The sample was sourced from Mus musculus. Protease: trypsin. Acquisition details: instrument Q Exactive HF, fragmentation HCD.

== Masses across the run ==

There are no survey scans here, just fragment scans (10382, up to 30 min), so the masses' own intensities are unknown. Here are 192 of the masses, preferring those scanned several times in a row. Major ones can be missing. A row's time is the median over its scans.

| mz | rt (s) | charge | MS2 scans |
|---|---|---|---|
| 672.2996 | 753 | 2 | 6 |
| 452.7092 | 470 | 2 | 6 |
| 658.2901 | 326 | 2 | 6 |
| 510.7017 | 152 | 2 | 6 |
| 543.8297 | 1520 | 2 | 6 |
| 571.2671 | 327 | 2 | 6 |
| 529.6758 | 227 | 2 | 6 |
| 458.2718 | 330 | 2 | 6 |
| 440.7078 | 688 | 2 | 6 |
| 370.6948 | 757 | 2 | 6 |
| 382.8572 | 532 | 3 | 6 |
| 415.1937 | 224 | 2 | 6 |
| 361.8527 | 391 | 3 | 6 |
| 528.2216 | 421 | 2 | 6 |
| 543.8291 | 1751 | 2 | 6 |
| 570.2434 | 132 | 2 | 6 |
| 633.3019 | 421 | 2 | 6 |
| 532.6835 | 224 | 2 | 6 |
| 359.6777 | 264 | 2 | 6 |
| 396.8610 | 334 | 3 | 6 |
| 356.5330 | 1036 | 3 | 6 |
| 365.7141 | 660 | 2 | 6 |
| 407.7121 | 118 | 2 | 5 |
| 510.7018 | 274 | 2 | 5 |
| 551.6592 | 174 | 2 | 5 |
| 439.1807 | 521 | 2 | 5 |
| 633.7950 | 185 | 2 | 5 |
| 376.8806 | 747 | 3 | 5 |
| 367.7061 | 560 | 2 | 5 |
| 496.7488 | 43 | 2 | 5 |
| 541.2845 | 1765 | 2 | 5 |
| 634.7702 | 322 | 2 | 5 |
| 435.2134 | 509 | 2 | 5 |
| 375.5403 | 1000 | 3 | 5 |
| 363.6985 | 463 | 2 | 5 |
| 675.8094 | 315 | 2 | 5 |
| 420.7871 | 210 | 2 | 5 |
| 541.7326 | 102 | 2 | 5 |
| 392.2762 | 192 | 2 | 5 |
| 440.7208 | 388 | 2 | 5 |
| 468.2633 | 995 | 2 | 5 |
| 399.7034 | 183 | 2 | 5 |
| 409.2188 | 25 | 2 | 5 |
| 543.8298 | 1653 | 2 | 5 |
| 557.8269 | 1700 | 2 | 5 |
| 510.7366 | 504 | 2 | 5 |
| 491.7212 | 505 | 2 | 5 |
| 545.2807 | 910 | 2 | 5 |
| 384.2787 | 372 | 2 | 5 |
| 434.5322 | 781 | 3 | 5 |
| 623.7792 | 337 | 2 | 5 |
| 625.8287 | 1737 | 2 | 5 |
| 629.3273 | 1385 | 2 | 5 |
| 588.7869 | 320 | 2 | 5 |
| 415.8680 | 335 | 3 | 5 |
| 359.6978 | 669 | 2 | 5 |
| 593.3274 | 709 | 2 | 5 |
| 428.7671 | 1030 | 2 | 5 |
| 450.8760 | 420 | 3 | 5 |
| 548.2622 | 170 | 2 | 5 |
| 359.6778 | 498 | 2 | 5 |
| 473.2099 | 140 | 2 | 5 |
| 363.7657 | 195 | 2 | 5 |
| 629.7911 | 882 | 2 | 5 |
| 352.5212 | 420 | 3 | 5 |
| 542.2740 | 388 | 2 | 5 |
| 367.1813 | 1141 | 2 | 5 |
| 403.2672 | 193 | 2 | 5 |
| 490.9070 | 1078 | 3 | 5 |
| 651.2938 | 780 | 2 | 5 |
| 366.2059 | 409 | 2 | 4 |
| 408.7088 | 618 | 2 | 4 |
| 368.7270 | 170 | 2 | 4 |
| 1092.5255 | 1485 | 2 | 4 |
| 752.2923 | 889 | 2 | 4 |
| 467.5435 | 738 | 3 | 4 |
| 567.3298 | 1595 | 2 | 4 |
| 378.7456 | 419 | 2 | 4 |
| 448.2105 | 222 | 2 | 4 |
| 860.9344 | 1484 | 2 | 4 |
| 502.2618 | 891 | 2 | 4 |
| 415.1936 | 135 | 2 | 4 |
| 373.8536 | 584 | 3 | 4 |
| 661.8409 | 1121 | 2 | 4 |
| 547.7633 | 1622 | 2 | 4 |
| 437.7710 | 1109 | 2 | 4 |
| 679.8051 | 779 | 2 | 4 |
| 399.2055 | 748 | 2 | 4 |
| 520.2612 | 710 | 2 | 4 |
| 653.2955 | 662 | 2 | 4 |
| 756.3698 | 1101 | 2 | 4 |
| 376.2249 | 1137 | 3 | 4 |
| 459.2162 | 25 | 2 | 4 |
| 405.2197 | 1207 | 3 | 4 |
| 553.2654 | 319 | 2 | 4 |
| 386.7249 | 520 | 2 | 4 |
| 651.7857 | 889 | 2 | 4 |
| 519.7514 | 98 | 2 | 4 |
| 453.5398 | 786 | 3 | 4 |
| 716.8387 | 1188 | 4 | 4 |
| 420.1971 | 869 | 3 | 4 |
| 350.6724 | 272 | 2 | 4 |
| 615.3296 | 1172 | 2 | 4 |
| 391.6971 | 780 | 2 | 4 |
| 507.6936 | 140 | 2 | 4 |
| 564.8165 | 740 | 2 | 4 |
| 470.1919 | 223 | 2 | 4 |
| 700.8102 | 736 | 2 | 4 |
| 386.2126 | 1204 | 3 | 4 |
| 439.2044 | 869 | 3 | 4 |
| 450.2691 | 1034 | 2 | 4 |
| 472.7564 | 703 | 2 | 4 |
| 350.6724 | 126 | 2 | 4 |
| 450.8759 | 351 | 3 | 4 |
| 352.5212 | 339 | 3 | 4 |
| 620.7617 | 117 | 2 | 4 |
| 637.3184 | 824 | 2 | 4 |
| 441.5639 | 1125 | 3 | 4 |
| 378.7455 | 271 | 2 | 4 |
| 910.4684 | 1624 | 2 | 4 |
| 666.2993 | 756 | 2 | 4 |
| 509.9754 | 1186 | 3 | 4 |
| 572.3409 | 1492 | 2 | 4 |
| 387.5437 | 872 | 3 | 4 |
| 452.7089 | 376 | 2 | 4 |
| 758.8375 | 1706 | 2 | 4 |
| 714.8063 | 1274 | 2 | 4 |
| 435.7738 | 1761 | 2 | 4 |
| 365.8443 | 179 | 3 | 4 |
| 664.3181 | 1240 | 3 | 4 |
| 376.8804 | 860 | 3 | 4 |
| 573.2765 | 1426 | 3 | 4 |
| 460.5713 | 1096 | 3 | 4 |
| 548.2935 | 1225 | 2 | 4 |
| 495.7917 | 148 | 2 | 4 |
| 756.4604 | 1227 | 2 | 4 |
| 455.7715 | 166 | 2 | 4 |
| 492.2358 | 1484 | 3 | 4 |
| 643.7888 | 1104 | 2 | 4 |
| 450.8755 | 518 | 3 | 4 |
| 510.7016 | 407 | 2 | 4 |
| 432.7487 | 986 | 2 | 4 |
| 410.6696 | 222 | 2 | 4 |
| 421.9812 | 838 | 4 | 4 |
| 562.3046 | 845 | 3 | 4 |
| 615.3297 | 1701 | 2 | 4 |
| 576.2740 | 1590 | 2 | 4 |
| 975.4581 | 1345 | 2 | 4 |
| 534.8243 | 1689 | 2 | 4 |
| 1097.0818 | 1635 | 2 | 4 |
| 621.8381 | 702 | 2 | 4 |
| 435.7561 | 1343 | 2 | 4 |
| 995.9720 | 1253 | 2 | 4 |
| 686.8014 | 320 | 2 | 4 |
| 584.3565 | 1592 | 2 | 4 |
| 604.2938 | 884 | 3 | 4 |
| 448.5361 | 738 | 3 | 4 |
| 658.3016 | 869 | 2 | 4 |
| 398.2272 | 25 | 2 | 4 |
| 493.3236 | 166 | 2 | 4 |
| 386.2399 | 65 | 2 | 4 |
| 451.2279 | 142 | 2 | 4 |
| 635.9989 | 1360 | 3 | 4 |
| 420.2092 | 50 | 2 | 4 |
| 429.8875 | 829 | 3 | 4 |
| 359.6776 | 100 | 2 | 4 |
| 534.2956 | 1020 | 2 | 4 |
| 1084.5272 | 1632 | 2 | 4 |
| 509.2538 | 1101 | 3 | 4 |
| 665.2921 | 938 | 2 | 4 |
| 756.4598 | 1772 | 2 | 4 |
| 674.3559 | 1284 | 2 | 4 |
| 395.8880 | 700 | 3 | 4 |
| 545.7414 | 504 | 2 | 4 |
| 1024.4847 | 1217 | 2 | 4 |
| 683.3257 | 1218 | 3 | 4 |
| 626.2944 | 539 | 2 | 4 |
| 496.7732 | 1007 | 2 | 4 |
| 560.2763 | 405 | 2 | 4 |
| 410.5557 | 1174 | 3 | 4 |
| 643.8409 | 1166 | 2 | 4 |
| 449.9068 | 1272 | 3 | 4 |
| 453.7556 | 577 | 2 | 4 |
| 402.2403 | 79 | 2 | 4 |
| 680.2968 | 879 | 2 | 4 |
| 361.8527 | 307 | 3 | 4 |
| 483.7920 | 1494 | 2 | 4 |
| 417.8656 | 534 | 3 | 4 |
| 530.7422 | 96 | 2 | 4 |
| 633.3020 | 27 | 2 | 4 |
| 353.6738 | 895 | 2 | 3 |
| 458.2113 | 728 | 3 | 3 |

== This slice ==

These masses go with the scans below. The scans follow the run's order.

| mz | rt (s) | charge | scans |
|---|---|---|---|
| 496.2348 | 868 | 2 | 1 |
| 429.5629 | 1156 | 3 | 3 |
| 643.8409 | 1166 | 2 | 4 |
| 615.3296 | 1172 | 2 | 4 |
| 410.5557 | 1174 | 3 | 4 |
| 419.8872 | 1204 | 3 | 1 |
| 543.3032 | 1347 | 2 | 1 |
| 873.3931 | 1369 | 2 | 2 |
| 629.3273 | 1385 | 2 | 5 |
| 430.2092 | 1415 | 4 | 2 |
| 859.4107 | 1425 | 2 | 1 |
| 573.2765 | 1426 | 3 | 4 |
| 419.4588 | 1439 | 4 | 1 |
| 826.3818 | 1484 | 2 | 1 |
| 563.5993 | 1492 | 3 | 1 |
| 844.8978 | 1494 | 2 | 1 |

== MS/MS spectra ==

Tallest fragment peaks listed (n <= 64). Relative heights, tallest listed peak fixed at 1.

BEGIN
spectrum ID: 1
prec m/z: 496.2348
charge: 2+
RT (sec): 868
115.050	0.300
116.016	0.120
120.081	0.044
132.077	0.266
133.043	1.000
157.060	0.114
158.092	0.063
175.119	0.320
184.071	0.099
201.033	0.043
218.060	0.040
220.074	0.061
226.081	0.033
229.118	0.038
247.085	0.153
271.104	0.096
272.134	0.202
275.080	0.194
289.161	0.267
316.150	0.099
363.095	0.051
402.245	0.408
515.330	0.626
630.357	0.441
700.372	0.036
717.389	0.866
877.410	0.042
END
Annotated peaks:
y(1)	175.119
y(2)	289.161
y(3)	402.245
y(4)	515.330
y(5)	630.357
y(6)	717.389
b(2)	115.050
b(3)	275.080
y(1)-NH3	158.092
y(2)-NH3	272.134
a(3)	247.085
internal-GC(cam)	218.060
internal-DL	229.118
internal-SDL	316.150
internal-C(cam)SD	363.095
immonium C(cam)	133.043
Possible peptides:
* GGC(cam)SDLLNR [0.99]

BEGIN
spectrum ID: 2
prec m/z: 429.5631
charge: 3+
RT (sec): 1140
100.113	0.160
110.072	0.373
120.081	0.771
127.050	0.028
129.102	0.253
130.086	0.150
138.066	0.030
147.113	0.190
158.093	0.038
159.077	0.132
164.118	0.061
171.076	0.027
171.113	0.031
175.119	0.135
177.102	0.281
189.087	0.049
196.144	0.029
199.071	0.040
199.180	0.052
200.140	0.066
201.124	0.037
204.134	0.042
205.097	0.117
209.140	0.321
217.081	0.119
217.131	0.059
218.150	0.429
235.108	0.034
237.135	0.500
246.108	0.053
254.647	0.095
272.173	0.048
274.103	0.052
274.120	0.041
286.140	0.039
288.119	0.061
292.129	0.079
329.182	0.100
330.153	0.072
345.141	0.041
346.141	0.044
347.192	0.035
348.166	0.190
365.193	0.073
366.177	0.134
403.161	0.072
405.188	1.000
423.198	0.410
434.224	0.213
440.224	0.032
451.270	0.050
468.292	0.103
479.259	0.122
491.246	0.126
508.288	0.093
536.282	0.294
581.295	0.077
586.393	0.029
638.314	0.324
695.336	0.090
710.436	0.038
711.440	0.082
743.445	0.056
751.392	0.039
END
Annotated peaks:
y(1)	147.113
y(2)	218.150
y(3)	347.192
y(4)	434.224
y(5)	581.295
y(6)	638.314
y(7)	751.392
b(2)	237.135
b(3)	423.198
b(4)	536.282
y(1)-H2O	129.102
y(1)-NH3	130.086
y(2)-H2O	200.140
y(2)-NH3	201.124
y(3)-H2O	329.182
b(3)-H2O	405.188
a(2)	209.140
a(4)	508.288
internal-LG	171.113
internal-GF-CO	177.102
internal-SE-CO	189.087
internal-SE-H2O	199.071
internal-GF	205.097
internal-SE	217.081
internal-FS	235.108
internal-GFS-H2O	274.120
internal-VE(cam)	286.140
internal-SEA	288.119
internal-GFS	292.129
immonium H	110.072
immonium F	120.081
Possible peptides:
* HVE(cam)ILGFSEAK [0.75]
* something else [0.25]

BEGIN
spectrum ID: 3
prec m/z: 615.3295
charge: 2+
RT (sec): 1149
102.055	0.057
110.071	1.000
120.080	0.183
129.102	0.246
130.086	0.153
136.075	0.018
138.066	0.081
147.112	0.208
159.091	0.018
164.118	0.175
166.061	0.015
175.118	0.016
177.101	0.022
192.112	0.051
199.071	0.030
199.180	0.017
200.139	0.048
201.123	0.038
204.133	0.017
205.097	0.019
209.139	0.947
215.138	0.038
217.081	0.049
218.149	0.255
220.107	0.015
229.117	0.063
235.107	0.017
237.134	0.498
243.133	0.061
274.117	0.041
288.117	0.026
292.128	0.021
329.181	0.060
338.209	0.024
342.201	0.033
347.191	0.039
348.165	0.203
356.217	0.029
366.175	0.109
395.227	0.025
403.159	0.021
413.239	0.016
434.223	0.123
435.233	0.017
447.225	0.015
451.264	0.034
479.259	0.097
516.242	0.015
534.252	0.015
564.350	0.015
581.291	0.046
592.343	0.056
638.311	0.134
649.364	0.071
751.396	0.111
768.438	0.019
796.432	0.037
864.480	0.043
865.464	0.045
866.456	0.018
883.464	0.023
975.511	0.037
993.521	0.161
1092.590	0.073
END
Annotated peaks:
y(1)	147.112
y(2)	218.149
y(3)	347.191
y(4)	434.223
y(5)	581.291
y(6)	638.311
y(7)	751.396
y(8)	864.480
y(9)	993.521
y(10)	1092.590
b(2)	237.134
b(3)	366.175
b(4)	479.259
b(5)	592.343
b(6)	649.364
b(7)	796.432
b(8)	883.464
y(1)-H2O	129.102
y(1)-NH3	130.086
y(2)-H2O	200.139
y(2)-NH3	201.123
y(3)-H2O	329.181
y(9)-H2O	975.511
b(3)-H2O	348.165
a(2)	209.139
a(4)	451.264
a(5)	564.350
a(7)	768.438
internal-GF-CO	177.101
internal-SE-H2O	199.071
internal-GF	205.097
internal-EI-CO	215.138
internal-SE	217.081
internal-VE	229.117
internal-FS	235.107
internal-EI	243.133
internal-GFS-H2O	274.117
internal-SEA	288.117
internal-GFS	292.128
internal-EIL-H2O	338.209
internal-VEI	342.201
internal-EIL	356.217
internal-EILG	413.239
immonium E	102.055
immonium H	110.071
immonium F	120.080
Possible peptides:
* HVEILGFSEAK [0.99]

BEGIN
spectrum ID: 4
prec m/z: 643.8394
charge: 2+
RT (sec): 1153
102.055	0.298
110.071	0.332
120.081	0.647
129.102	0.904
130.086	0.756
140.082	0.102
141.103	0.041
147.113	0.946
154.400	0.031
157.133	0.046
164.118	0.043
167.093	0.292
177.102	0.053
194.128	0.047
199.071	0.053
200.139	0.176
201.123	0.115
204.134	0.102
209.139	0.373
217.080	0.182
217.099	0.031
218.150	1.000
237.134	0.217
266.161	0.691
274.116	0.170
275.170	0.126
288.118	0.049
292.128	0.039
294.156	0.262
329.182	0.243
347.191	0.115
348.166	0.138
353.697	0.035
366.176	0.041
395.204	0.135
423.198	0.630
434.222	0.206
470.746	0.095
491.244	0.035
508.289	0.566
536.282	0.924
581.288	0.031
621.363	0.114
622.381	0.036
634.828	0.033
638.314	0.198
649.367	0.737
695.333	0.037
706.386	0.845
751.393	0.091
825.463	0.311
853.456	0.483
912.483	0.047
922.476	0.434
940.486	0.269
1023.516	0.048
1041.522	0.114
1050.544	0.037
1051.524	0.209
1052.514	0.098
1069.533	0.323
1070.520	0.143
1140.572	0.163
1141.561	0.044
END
Compared with scan 3, the neutral mass is about 57.02 Da heavier. Shared peaks include scan 3's b(2), y(1), y(2), y(3), y(4), y(5), y(6) and y(7). Shifted by that mass: that scan's b(3) to 423.198, b(4) to 536.282, b(5) to 649.367, b(6) to 706.386, b(7) to 853.456.
Annotated peaks:
y(1)	147.113
y(2)	218.150
y(3)	347.191
y(4)	434.222
y(5)	581.288
y(6)	638.314
y(7)	751.393
y(9)	1050.544
b(2)	237.134
b(3)	423.198
b(4)	536.282
b(5)	649.367
b(6)	706.386
b(6)++	353.697
b(7)	853.456
b(8)	940.486
b(8)++	470.746
b(9)	1069.533
b(10)	1140.572
y(1)-H2O	129.102
y(1)-NH3	130.086
y(2)-H2O	200.139
y(2)-NH3	201.123
y(3)-H2O	329.182
b(8)-H2O	922.476
b(9)-H2O	1051.524
a(2)	209.139
a(3)	395.204
a(4)	508.289
a(7)	825.463
prec-H2O++	634.828
internal-SE-H2O	199.071
internal-SE	217.080
internal-GFS-H2O	274.116
internal-SEA	288.118
internal-GFS	292.128
immonium E	102.055
immonium H	110.071
immonium F	120.081
Possible peptides:
* HVE(cam)ILGFSEAK [0.65]
* something else [0.35]

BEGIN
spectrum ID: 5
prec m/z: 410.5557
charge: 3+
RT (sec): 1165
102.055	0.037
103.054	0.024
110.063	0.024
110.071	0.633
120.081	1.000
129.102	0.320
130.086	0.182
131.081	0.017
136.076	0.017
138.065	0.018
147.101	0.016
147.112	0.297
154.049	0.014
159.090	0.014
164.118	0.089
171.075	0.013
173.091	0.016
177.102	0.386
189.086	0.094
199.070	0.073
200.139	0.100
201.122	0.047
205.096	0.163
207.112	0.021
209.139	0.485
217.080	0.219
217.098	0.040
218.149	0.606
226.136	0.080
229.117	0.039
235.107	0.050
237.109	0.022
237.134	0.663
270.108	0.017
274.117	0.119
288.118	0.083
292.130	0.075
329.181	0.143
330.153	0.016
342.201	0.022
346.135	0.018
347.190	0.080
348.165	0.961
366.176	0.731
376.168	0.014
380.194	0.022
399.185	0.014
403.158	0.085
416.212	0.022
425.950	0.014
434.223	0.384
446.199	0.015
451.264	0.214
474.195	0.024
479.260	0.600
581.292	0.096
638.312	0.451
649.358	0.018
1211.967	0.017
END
The same neutral mass as scan 3, in a different charge state and at about the same time. Recurring here: that scan's b(4), b(6), y(1), y(2), y(3), y(4), y(5) and y(6).
Annotated peaks:
y(1)	147.112
y(2)	218.149
y(3)	347.190
y(4)	434.223
y(5)	581.292
y(6)	638.312
b(2)	237.134
b(3)	366.176
b(4)	479.260
b(6)	649.358
y(1)-H2O	129.102
y(1)-NH3	130.086
y(2)-H2O	200.139
y(2)-NH3	201.122
y(3)-H2O	329.181
y(4)-H2O	416.212
b(2)-H2O++	110.063
b(3)-H2O	348.165
a(2)	209.139
a(4)	451.264
internal-GF-CO	177.102
internal-SE-CO	189.086
internal-SE-H2O	199.070
internal-GF	205.096
internal-FS-CO	207.112
internal-SE	217.080
internal-FS-H2O	217.098
internal-VE	229.117
internal-FS	235.107
internal-SEA-H2O	270.108
internal-GFS-H2O	274.117
internal-SEA	288.118
internal-GFS	292.130
internal-VEI	342.201
immonium E	102.055
immonium H	110.071
immonium F	120.081
Possible peptides:
* HVEILGFSEAK [0.99]

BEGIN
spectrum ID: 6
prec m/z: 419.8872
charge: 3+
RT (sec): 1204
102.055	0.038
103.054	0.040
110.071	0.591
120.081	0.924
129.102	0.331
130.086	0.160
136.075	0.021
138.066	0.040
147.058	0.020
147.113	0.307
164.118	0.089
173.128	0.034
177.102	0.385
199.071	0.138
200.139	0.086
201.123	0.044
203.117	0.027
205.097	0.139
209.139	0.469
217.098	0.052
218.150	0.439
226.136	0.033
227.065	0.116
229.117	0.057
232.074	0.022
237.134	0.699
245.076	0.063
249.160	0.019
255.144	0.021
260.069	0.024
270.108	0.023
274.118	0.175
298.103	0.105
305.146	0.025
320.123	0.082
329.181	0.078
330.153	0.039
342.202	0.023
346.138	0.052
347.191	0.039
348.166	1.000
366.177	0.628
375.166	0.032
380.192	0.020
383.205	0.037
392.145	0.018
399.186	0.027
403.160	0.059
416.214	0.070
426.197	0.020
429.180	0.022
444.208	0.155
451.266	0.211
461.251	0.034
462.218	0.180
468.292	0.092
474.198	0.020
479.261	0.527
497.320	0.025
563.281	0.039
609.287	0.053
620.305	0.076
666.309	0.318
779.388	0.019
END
Relative to scan 5, the neutral mass is about 27.99 Da heavier. The peaks in common include scan 5's b(2), b(3), b(4), y(1), y(2) and y(3). Moved by the same mass: scan 5's y(4) to 462.218, y(5) to 609.287, y(6) to 666.309.
Annotated peaks:
y(1)	147.113
y(2)	218.150
y(3)	347.191
y(4)	462.218
y(5)	609.287
y(5)++	305.146
y(6)	666.309
y(7)	779.388
b(2)	237.134
b(3)	366.177
b(4)	479.261
y(1)-H2O	129.102
y(1)-NH3	130.086
y(2)-H2O	200.139
y(2)-NH3	201.123
y(3)-H2O	329.181
y(4)-H2O	444.208
b(3)-H2O	348.166
b(4)-H2O	461.251
a(2)	209.139
a(4)	451.266
internal-GF-CO	177.102
internal-GF	205.097
internal-S(fo)E-H2O	227.065
internal-VE	229.117
internal-S(fo)E	245.076
internal-GFS(fo)	320.123
internal-VEI	342.202
internal-FS(fo)E	392.145
immonium E	102.055
immonium H	110.071
immonium F	120.081
Possible peptides:
* HVEILGFS(fo)EAK [0.90]

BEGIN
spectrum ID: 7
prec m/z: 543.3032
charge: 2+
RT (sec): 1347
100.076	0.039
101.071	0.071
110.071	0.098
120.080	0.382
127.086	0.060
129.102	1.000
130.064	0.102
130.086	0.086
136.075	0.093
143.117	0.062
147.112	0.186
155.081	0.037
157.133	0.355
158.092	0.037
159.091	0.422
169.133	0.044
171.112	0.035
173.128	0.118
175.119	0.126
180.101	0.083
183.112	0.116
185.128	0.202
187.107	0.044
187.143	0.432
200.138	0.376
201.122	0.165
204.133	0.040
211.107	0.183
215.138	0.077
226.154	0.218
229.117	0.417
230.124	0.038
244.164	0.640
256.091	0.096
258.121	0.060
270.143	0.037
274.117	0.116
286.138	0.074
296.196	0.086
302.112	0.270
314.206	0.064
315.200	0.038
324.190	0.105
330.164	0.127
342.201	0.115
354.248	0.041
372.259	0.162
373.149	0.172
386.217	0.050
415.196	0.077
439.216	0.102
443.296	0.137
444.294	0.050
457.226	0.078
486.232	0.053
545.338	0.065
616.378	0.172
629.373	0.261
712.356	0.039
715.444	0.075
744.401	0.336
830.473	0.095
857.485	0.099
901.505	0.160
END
Annotated peaks:
y(1)	147.112
y(2)	244.164
y(3)	372.259
y(4)	443.296
y(5)	629.373
y(6)	744.401
y(7)	857.485
b(2)	229.117
b(3)	342.201
b(4)	457.226
y(1)-H2O	129.102
y(1)-NH3	130.086
y(2)-H2O	226.154
y(3)-H2O	354.248
b(2)-H2O	211.107
b(3)-H2O	324.190
b(4)-H2O	439.216
a(1)	100.076
a(2)	201.122
a(3)	314.206
internal-TLD	330.164
internal-DWA	373.149
internal-WAK	386.217
internal-LDW	415.196
internal-LDWA	486.232
immonium W	159.091
Possible peptides:
* (fo)-VTLDWAKPK [0.70]
* VT(fo)LDWAKPK [0.15]
The peaks do not settle the modification site.

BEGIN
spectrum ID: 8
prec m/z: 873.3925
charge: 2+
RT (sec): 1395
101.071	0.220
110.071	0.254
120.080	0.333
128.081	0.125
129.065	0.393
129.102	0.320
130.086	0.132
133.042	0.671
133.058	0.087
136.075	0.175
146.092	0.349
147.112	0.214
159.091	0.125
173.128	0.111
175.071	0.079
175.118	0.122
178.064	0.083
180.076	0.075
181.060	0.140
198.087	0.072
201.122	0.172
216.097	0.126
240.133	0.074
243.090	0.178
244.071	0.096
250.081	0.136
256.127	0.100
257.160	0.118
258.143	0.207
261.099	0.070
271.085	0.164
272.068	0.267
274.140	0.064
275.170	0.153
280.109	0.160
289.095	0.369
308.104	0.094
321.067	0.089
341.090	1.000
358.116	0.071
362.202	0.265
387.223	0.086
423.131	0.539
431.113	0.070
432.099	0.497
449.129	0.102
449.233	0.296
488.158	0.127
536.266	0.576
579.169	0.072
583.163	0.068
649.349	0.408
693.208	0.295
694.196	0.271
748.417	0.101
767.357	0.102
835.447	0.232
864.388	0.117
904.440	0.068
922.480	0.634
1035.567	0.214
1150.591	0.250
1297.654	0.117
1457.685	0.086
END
Annotated peaks:
y(1)	147.112
y(2)	275.170
y(3)	362.202
y(4)	449.233
y(5)	536.266
y(6)	649.349
y(7)	748.417
y(8)	835.447
y(9)	922.480
y(10)	1035.567
y(11)	1150.591
y(12)	1297.654
y(13)	1457.685
b(2)	289.095
b(3)	449.129
y(1)-H2O	129.102
y(1)-NH3	130.086
y(2)-H2O	257.160
y(2)-NH3	258.143
b(2)-H2O	271.085
b(2)-NH3	272.068
b(3)-H2O	431.113
b(3)-NH3	432.099
b(4)-NH3	579.169
b(5)-H2O	693.208
b(5)-NH3	694.196
a(1)	101.071
a(2)	261.099
prec-H2O++	864.388
internal-IS-CO	173.128
internal-SS	175.071
internal-SQ-H2O	198.087
internal-IS	201.122
internal-SQ	216.097
internal-SSV-H2O	256.127
internal-SSV	274.140
internal-C(cam)F-CO	280.109
internal-C(cam)F	308.104
internal-C(cam)C(cam)	321.067
internal-ISSV	387.223
internal-C(cam)FD	423.131
internal-C(cam)C(cam)FD	583.163
immonium F	120.080
immonium C(cam)	133.042
Possible peptides:
* QC(cam)C(cam)FDISSVLSSSQK [0.99]

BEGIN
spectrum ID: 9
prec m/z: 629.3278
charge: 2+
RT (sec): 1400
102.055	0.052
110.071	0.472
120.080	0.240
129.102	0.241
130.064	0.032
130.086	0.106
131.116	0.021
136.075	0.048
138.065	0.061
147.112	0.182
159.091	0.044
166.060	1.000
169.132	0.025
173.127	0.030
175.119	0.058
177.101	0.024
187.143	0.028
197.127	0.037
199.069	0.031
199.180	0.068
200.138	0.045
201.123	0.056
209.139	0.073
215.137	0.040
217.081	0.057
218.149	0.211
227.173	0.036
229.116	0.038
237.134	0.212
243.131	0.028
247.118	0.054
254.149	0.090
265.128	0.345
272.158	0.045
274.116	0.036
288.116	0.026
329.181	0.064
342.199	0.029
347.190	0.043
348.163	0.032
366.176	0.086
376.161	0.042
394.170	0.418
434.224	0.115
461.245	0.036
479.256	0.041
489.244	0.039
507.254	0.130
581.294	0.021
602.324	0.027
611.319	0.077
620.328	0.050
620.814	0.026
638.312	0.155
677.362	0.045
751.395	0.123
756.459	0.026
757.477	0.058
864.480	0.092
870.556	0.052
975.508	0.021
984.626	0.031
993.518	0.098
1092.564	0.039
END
The same neutral mass as scan 6, in a different charge state, but 3 min later. A modification may sit on another residue here, which would move the fragments between the two sites. Recurring here: scan 6's y(1), y(2) and y(3).
Annotated peaks:
y(1)	147.112
y(2)	218.149
y(3)	347.190
y(4)	434.224
y(5)	581.294
y(6)	638.312
y(7)	751.395
y(8)	864.480
y(9)	993.518
b(1)	166.060
b(2)	265.128
b(3)	394.170
b(4)	507.254
b(6)	677.362
y(1)-H2O	129.102
y(1)-NH3	130.086
y(2)-H2O	200.138
y(2)-NH3	201.123
y(3)-H2O	329.181
y(9)-H2O	975.508
b(2)-H2O	247.118
b(3)-H2O	376.161
b(4)-H2O	489.244
b(5)-H2O	602.324
a(1)	138.065
a(2)	237.134
a(3)	366.176
a(4)	479.256
prec-NH3++	620.814
internal-SE-H2O	199.069
internal-IL-CO	199.180
internal-EI-CO	215.137
internal-SE	217.081
internal-IL	227.173
internal-VE	229.116
internal-EI	243.131
internal-SEA	288.116
internal-VEI	342.199
immonium E	102.055
immonium H	110.071
immonium F	120.080
Possible peptides:
* (fo)-HVEILGFSEAK [0.90]

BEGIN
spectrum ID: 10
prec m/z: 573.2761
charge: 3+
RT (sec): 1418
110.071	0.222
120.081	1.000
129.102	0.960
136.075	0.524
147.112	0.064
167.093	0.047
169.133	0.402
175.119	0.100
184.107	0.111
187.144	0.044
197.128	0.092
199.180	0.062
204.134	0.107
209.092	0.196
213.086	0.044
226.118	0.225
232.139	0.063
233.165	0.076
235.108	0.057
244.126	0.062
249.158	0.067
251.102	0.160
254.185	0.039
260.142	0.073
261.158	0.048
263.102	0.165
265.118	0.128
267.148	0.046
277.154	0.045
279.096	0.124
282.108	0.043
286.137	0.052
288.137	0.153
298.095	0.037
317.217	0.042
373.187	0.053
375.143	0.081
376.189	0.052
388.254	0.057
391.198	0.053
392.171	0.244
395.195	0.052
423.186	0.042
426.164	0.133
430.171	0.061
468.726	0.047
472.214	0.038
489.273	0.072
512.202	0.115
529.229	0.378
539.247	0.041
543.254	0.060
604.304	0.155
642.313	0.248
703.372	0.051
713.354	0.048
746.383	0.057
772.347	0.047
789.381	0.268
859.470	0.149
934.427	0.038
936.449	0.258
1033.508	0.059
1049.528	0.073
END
Annotated peaks: -
Possible peptides: unassigned

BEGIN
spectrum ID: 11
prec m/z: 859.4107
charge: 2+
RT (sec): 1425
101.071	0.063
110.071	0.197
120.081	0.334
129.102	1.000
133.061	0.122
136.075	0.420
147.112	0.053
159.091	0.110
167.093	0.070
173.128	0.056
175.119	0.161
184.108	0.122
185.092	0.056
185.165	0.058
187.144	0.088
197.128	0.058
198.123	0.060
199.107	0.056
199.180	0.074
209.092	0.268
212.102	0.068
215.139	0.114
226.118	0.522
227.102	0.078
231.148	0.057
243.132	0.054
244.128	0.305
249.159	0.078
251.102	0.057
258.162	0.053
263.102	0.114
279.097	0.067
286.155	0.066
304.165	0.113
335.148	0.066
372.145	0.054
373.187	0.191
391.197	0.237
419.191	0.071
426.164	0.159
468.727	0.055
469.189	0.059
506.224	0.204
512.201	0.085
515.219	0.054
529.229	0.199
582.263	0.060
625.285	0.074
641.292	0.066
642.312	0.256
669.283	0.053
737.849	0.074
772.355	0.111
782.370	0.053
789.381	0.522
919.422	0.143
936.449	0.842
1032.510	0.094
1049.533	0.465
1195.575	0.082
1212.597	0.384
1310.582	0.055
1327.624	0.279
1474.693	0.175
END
Annotated peaks:
y(1)	175.119
y(2)	335.148
y(3)	529.229
y(4)	642.312
y(5)	789.381
y(6)	936.449
y(6)++	468.727
y(7)	1049.533
y(8)	1212.597
y(9)	1327.624
y(10)	1474.693
y(10)++	737.849
b(2)	244.128
b(3)	391.197
b(4)	506.224
b(5)	669.283
b(6)	782.370
b(11)++	772.355
y(3)-NH3	512.201
y(4)-NH3	625.285
y(6)-NH3	919.422
y(7)-NH3	1032.510
y(8)-NH3	1195.575
b(2)-H2O	226.118
b(2)-NH3	227.102
b(3)-H2O	373.187
a(5)	641.292
internal-DY-CO	251.102
internal-FD	263.102
internal-DY	279.097
internal-FDY	426.164
immonium H	110.071
immonium F	120.081
immonium Y	136.075
Possible peptides:
* DKFDYLFFIH(cam)C(cam)R [0.90]

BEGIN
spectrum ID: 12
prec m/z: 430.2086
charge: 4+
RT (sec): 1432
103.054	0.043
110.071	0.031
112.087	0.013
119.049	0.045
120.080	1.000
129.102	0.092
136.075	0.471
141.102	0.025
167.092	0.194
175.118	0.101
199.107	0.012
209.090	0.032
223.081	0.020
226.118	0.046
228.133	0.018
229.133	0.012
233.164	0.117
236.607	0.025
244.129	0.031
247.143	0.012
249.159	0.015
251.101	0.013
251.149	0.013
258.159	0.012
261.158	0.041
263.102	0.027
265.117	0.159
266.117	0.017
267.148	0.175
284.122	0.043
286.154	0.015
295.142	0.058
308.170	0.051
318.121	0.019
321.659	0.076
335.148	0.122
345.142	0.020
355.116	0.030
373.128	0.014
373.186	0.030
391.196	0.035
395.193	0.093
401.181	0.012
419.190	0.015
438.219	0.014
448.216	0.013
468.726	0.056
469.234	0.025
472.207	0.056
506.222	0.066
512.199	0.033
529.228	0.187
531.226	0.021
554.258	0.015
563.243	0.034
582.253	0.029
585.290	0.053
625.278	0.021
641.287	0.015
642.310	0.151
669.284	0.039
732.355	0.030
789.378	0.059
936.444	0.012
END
The same neutral mass as scan 11, at another charge and at about the same time. The peaks in common include scan 11's b(5), y(1), y(2), y(3), y(4), y(5), y(6) and y(6)++.
Annotated peaks:
y(1)	175.118
y(2)	335.148
y(3)	529.228
y(3)++	265.117
y(4)	642.310
y(4)++	321.659
y(5)	789.378
y(5)++	395.193
y(6)	936.444
y(6)++	468.726
b(2)	244.129
b(3)	391.196
b(4)	506.222
b(5)	669.284
y(2)-NH3	318.121
y(3)-NH3	512.199
y(4)-NH3	625.278
b(2)-H2O	226.118
b(3)-H2O	373.186
a(5)	641.287
internal-LF-CO	233.164
internal-LF	261.158
internal-FD	263.102
internal-FF-CO	267.148
internal-FF	295.142
internal-IH(cam)	308.170
internal-H(cam)C(cam)	355.116
internal-KFDY	554.258
immonium H	110.071
immonium R-NH3	112.087
immonium F	120.080
immonium Y	136.075
Possible peptides:
* DKFDYLFFIH(cam)C(cam)R [0.75]
* something else [0.25]

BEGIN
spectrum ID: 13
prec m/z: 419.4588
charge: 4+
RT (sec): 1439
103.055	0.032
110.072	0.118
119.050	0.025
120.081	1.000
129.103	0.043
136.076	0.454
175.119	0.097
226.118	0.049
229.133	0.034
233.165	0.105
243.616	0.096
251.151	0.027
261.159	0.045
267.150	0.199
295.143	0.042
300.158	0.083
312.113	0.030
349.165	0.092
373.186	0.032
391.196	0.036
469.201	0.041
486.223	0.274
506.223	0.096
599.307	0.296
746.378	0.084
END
Against scan 11, this peptide measures about 43.00 Da lighter. Recurring here: scan 11's b(3), b(4) and y(1). Moved by the same mass: scan 11's y(3) to 486.223, y(4) to 599.307, y(5) to 746.378.
Annotated peaks:
y(1)	175.119
y(2)	349.165
y(3)	486.223
y(3)++	243.616
y(4)	599.307
y(4)++	300.158
y(5)	746.378
b(3)	391.196
b(4)	506.223
y(3)-NH3	469.201
b(2)-H2O	226.118
b(3)-H2O	373.186
internal-LF-CO	233.165
internal-IH	251.151
internal-LF	261.159
internal-FF-CO	267.150
internal-FF	295.143
internal-HC(pam)	312.113
immonium H	110.072
immonium F	120.081
immonium Y	136.076
Possible peptides:
* DKFDYLFFIHC(pam)R [0.90]

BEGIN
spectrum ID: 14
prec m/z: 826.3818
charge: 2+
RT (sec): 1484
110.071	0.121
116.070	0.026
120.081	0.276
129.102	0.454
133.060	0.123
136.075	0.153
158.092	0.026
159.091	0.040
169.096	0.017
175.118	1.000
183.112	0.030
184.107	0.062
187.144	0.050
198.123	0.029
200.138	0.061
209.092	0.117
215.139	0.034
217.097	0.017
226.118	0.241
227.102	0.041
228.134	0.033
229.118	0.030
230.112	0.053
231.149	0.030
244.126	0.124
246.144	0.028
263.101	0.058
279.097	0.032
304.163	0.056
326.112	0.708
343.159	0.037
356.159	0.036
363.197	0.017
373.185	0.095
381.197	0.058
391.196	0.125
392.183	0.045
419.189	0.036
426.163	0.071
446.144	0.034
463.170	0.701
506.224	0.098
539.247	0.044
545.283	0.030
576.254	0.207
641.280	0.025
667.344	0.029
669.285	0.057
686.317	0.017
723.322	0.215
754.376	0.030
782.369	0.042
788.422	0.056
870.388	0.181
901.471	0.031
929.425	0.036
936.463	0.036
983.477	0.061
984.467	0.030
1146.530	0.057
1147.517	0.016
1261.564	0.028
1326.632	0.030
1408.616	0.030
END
Relative to scan 11, the neutral mass is about 66.06 Da lighter. The peaks in common include scan 11's b(2), b(3), b(4), b(5), b(6) and y(1). Moved by the same mass: scan 11's y(3) to 463.170, y(4) to 576.254, y(5) to 723.322, y(6) to 870.388, y(7) to 983.477.
Annotated peaks:
y(1)	175.118
y(2)	326.112
y(3)	463.170
y(4)	576.254
y(5)	723.322
y(6)	870.388
y(7)	983.477
y(8)	1146.530
y(9)	1261.564
b(2)	244.126
b(3)	391.196
b(4)	506.224
b(5)	669.285
b(6)	782.369
y(1)-NH3	158.092
y(3)-NH3	446.144
b(2)-H2O	226.118
b(2)-NH3	227.102
b(3)-H2O	373.185
a(6)	754.376
internal-FD	263.101
internal-DY	279.097
internal-FDY	426.163
internal-FDYL	539.247
internal-FFIH	545.283
immonium H	110.071
immonium F	120.081
immonium Y	136.075
Possible peptides:
* DKFDYLFFIHC(triox)R [0.90]

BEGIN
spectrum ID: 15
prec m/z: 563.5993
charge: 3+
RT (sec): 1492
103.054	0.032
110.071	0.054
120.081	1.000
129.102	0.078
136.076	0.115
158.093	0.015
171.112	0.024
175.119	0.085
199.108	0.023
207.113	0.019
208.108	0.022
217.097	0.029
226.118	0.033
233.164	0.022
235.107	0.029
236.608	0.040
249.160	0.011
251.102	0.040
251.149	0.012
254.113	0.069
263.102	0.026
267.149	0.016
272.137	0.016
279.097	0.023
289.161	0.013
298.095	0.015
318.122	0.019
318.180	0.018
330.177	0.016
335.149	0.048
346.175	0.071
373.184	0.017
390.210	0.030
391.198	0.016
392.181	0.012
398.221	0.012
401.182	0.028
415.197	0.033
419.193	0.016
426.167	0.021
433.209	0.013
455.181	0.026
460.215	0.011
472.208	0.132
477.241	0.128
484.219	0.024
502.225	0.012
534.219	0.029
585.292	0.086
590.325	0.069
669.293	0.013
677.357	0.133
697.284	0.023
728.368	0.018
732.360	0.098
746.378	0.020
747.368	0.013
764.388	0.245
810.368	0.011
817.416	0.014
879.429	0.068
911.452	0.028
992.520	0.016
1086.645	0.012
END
Annotated peaks:
y(1)	175.119
y(2)	335.149
y(3)	472.208
y(3)++	236.608
y(4)	585.292
y(5)	732.360
y(6)	879.429
y(7)	992.520
b(3)	419.193
b(4)	534.219
b(5)	697.284
b(6)	810.368
y(1)-NH3	158.093
y(2)-NH3	318.122
y(3)-NH3	455.181
y(11)-H2O++	764.388
b(2)-H2O	254.113
b(3)-H2O	401.182
a(3)	391.198
internal-FD-CO	235.107
internal-DY-CO	251.102
internal-IH	251.149
internal-FD	263.102
internal-DY	279.097
internal-HC(cam)	298.095
internal-DYL	392.181
internal-FIH	398.221
internal-FDY	426.167
immonium H	110.071
immonium F	120.081
immonium Y	136.076
Possible peptides:
* (fo)-DKFDYLFFIHC(cam)R [0.80]
* something else [0.20]

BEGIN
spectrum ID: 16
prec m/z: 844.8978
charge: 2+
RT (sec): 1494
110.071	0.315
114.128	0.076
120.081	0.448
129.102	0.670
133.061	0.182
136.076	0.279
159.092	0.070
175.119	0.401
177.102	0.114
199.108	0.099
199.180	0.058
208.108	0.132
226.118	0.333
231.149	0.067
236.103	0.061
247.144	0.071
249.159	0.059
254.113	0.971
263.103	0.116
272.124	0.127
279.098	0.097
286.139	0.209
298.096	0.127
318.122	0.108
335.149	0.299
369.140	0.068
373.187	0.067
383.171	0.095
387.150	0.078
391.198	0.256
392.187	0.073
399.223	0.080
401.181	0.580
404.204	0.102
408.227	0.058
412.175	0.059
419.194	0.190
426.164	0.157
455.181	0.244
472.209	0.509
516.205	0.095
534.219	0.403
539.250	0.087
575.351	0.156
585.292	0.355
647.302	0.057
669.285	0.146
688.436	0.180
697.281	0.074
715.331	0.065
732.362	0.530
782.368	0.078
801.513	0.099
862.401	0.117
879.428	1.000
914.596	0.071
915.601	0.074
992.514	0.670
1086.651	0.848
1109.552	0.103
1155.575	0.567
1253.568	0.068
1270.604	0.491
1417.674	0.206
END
Annotated peaks:
y(1)	175.119
y(2)	335.149
y(3)	472.209
y(4)	585.292
y(5)	732.362
y(6)	879.428
y(7)	992.514
y(8)	1155.575
y(9)	1270.604
y(10)	1417.674
b(2)	272.124
b(3)	419.194
b(4)	534.219
b(5)	697.281
y(2)-NH3	318.122
y(3)-NH3	455.181
y(5)-NH3	715.331
y(6)-NH3	862.401
y(9)-NH3	1253.568
b(2)-H2O	254.113
b(3)-H2O	401.181
b(4)-H2O	516.205
a(3)	391.198
a(5)	669.285
internal-FD	263.103
internal-DY	279.098
internal-HC(cam)	298.096
internal-LFF	408.227
internal-FDY	426.164
internal-FDYL	539.250
immonium H	110.071
immonium F	120.081
immonium Y	136.076
Possible peptides:
* (fo)-DKFDYLFFIHC(cam)R [0.90]

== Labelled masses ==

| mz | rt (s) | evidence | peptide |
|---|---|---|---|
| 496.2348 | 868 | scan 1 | GGC(cam)SDLLNR |
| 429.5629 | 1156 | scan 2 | HVE(cam)ILGFSEAK (uncertain) |
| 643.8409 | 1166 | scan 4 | HVE(cam)ILGFSEAK (uncertain) |
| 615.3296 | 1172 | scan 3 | HVEILGFSEAK |
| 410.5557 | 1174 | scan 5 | HVEILGFSEAK |
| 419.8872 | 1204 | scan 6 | HVEILGFS(fo)EAK |
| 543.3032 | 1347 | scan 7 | (fo)-VTLDWAKPK (site uncertain) |
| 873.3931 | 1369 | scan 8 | QC(cam)C(cam)FDISSVLSSSQK |
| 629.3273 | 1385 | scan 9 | (fo)-HVEILGFSEAK |
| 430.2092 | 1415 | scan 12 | DKFDYLFFIH(cam)C(cam)R (uncertain) |
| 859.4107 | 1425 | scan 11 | DKFDYLFFIH(cam)C(cam)R |
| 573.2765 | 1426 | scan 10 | unknown |
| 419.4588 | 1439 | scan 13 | DKFDYLFFIHC(pam)R |
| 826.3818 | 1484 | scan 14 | DKFDYLFFIHC(triox)R |
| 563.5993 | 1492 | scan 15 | (fo)-DKFDYLFFIHC(cam)R (uncertain) |
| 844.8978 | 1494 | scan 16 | (fo)-DKFDYLFFIHC(cam)R |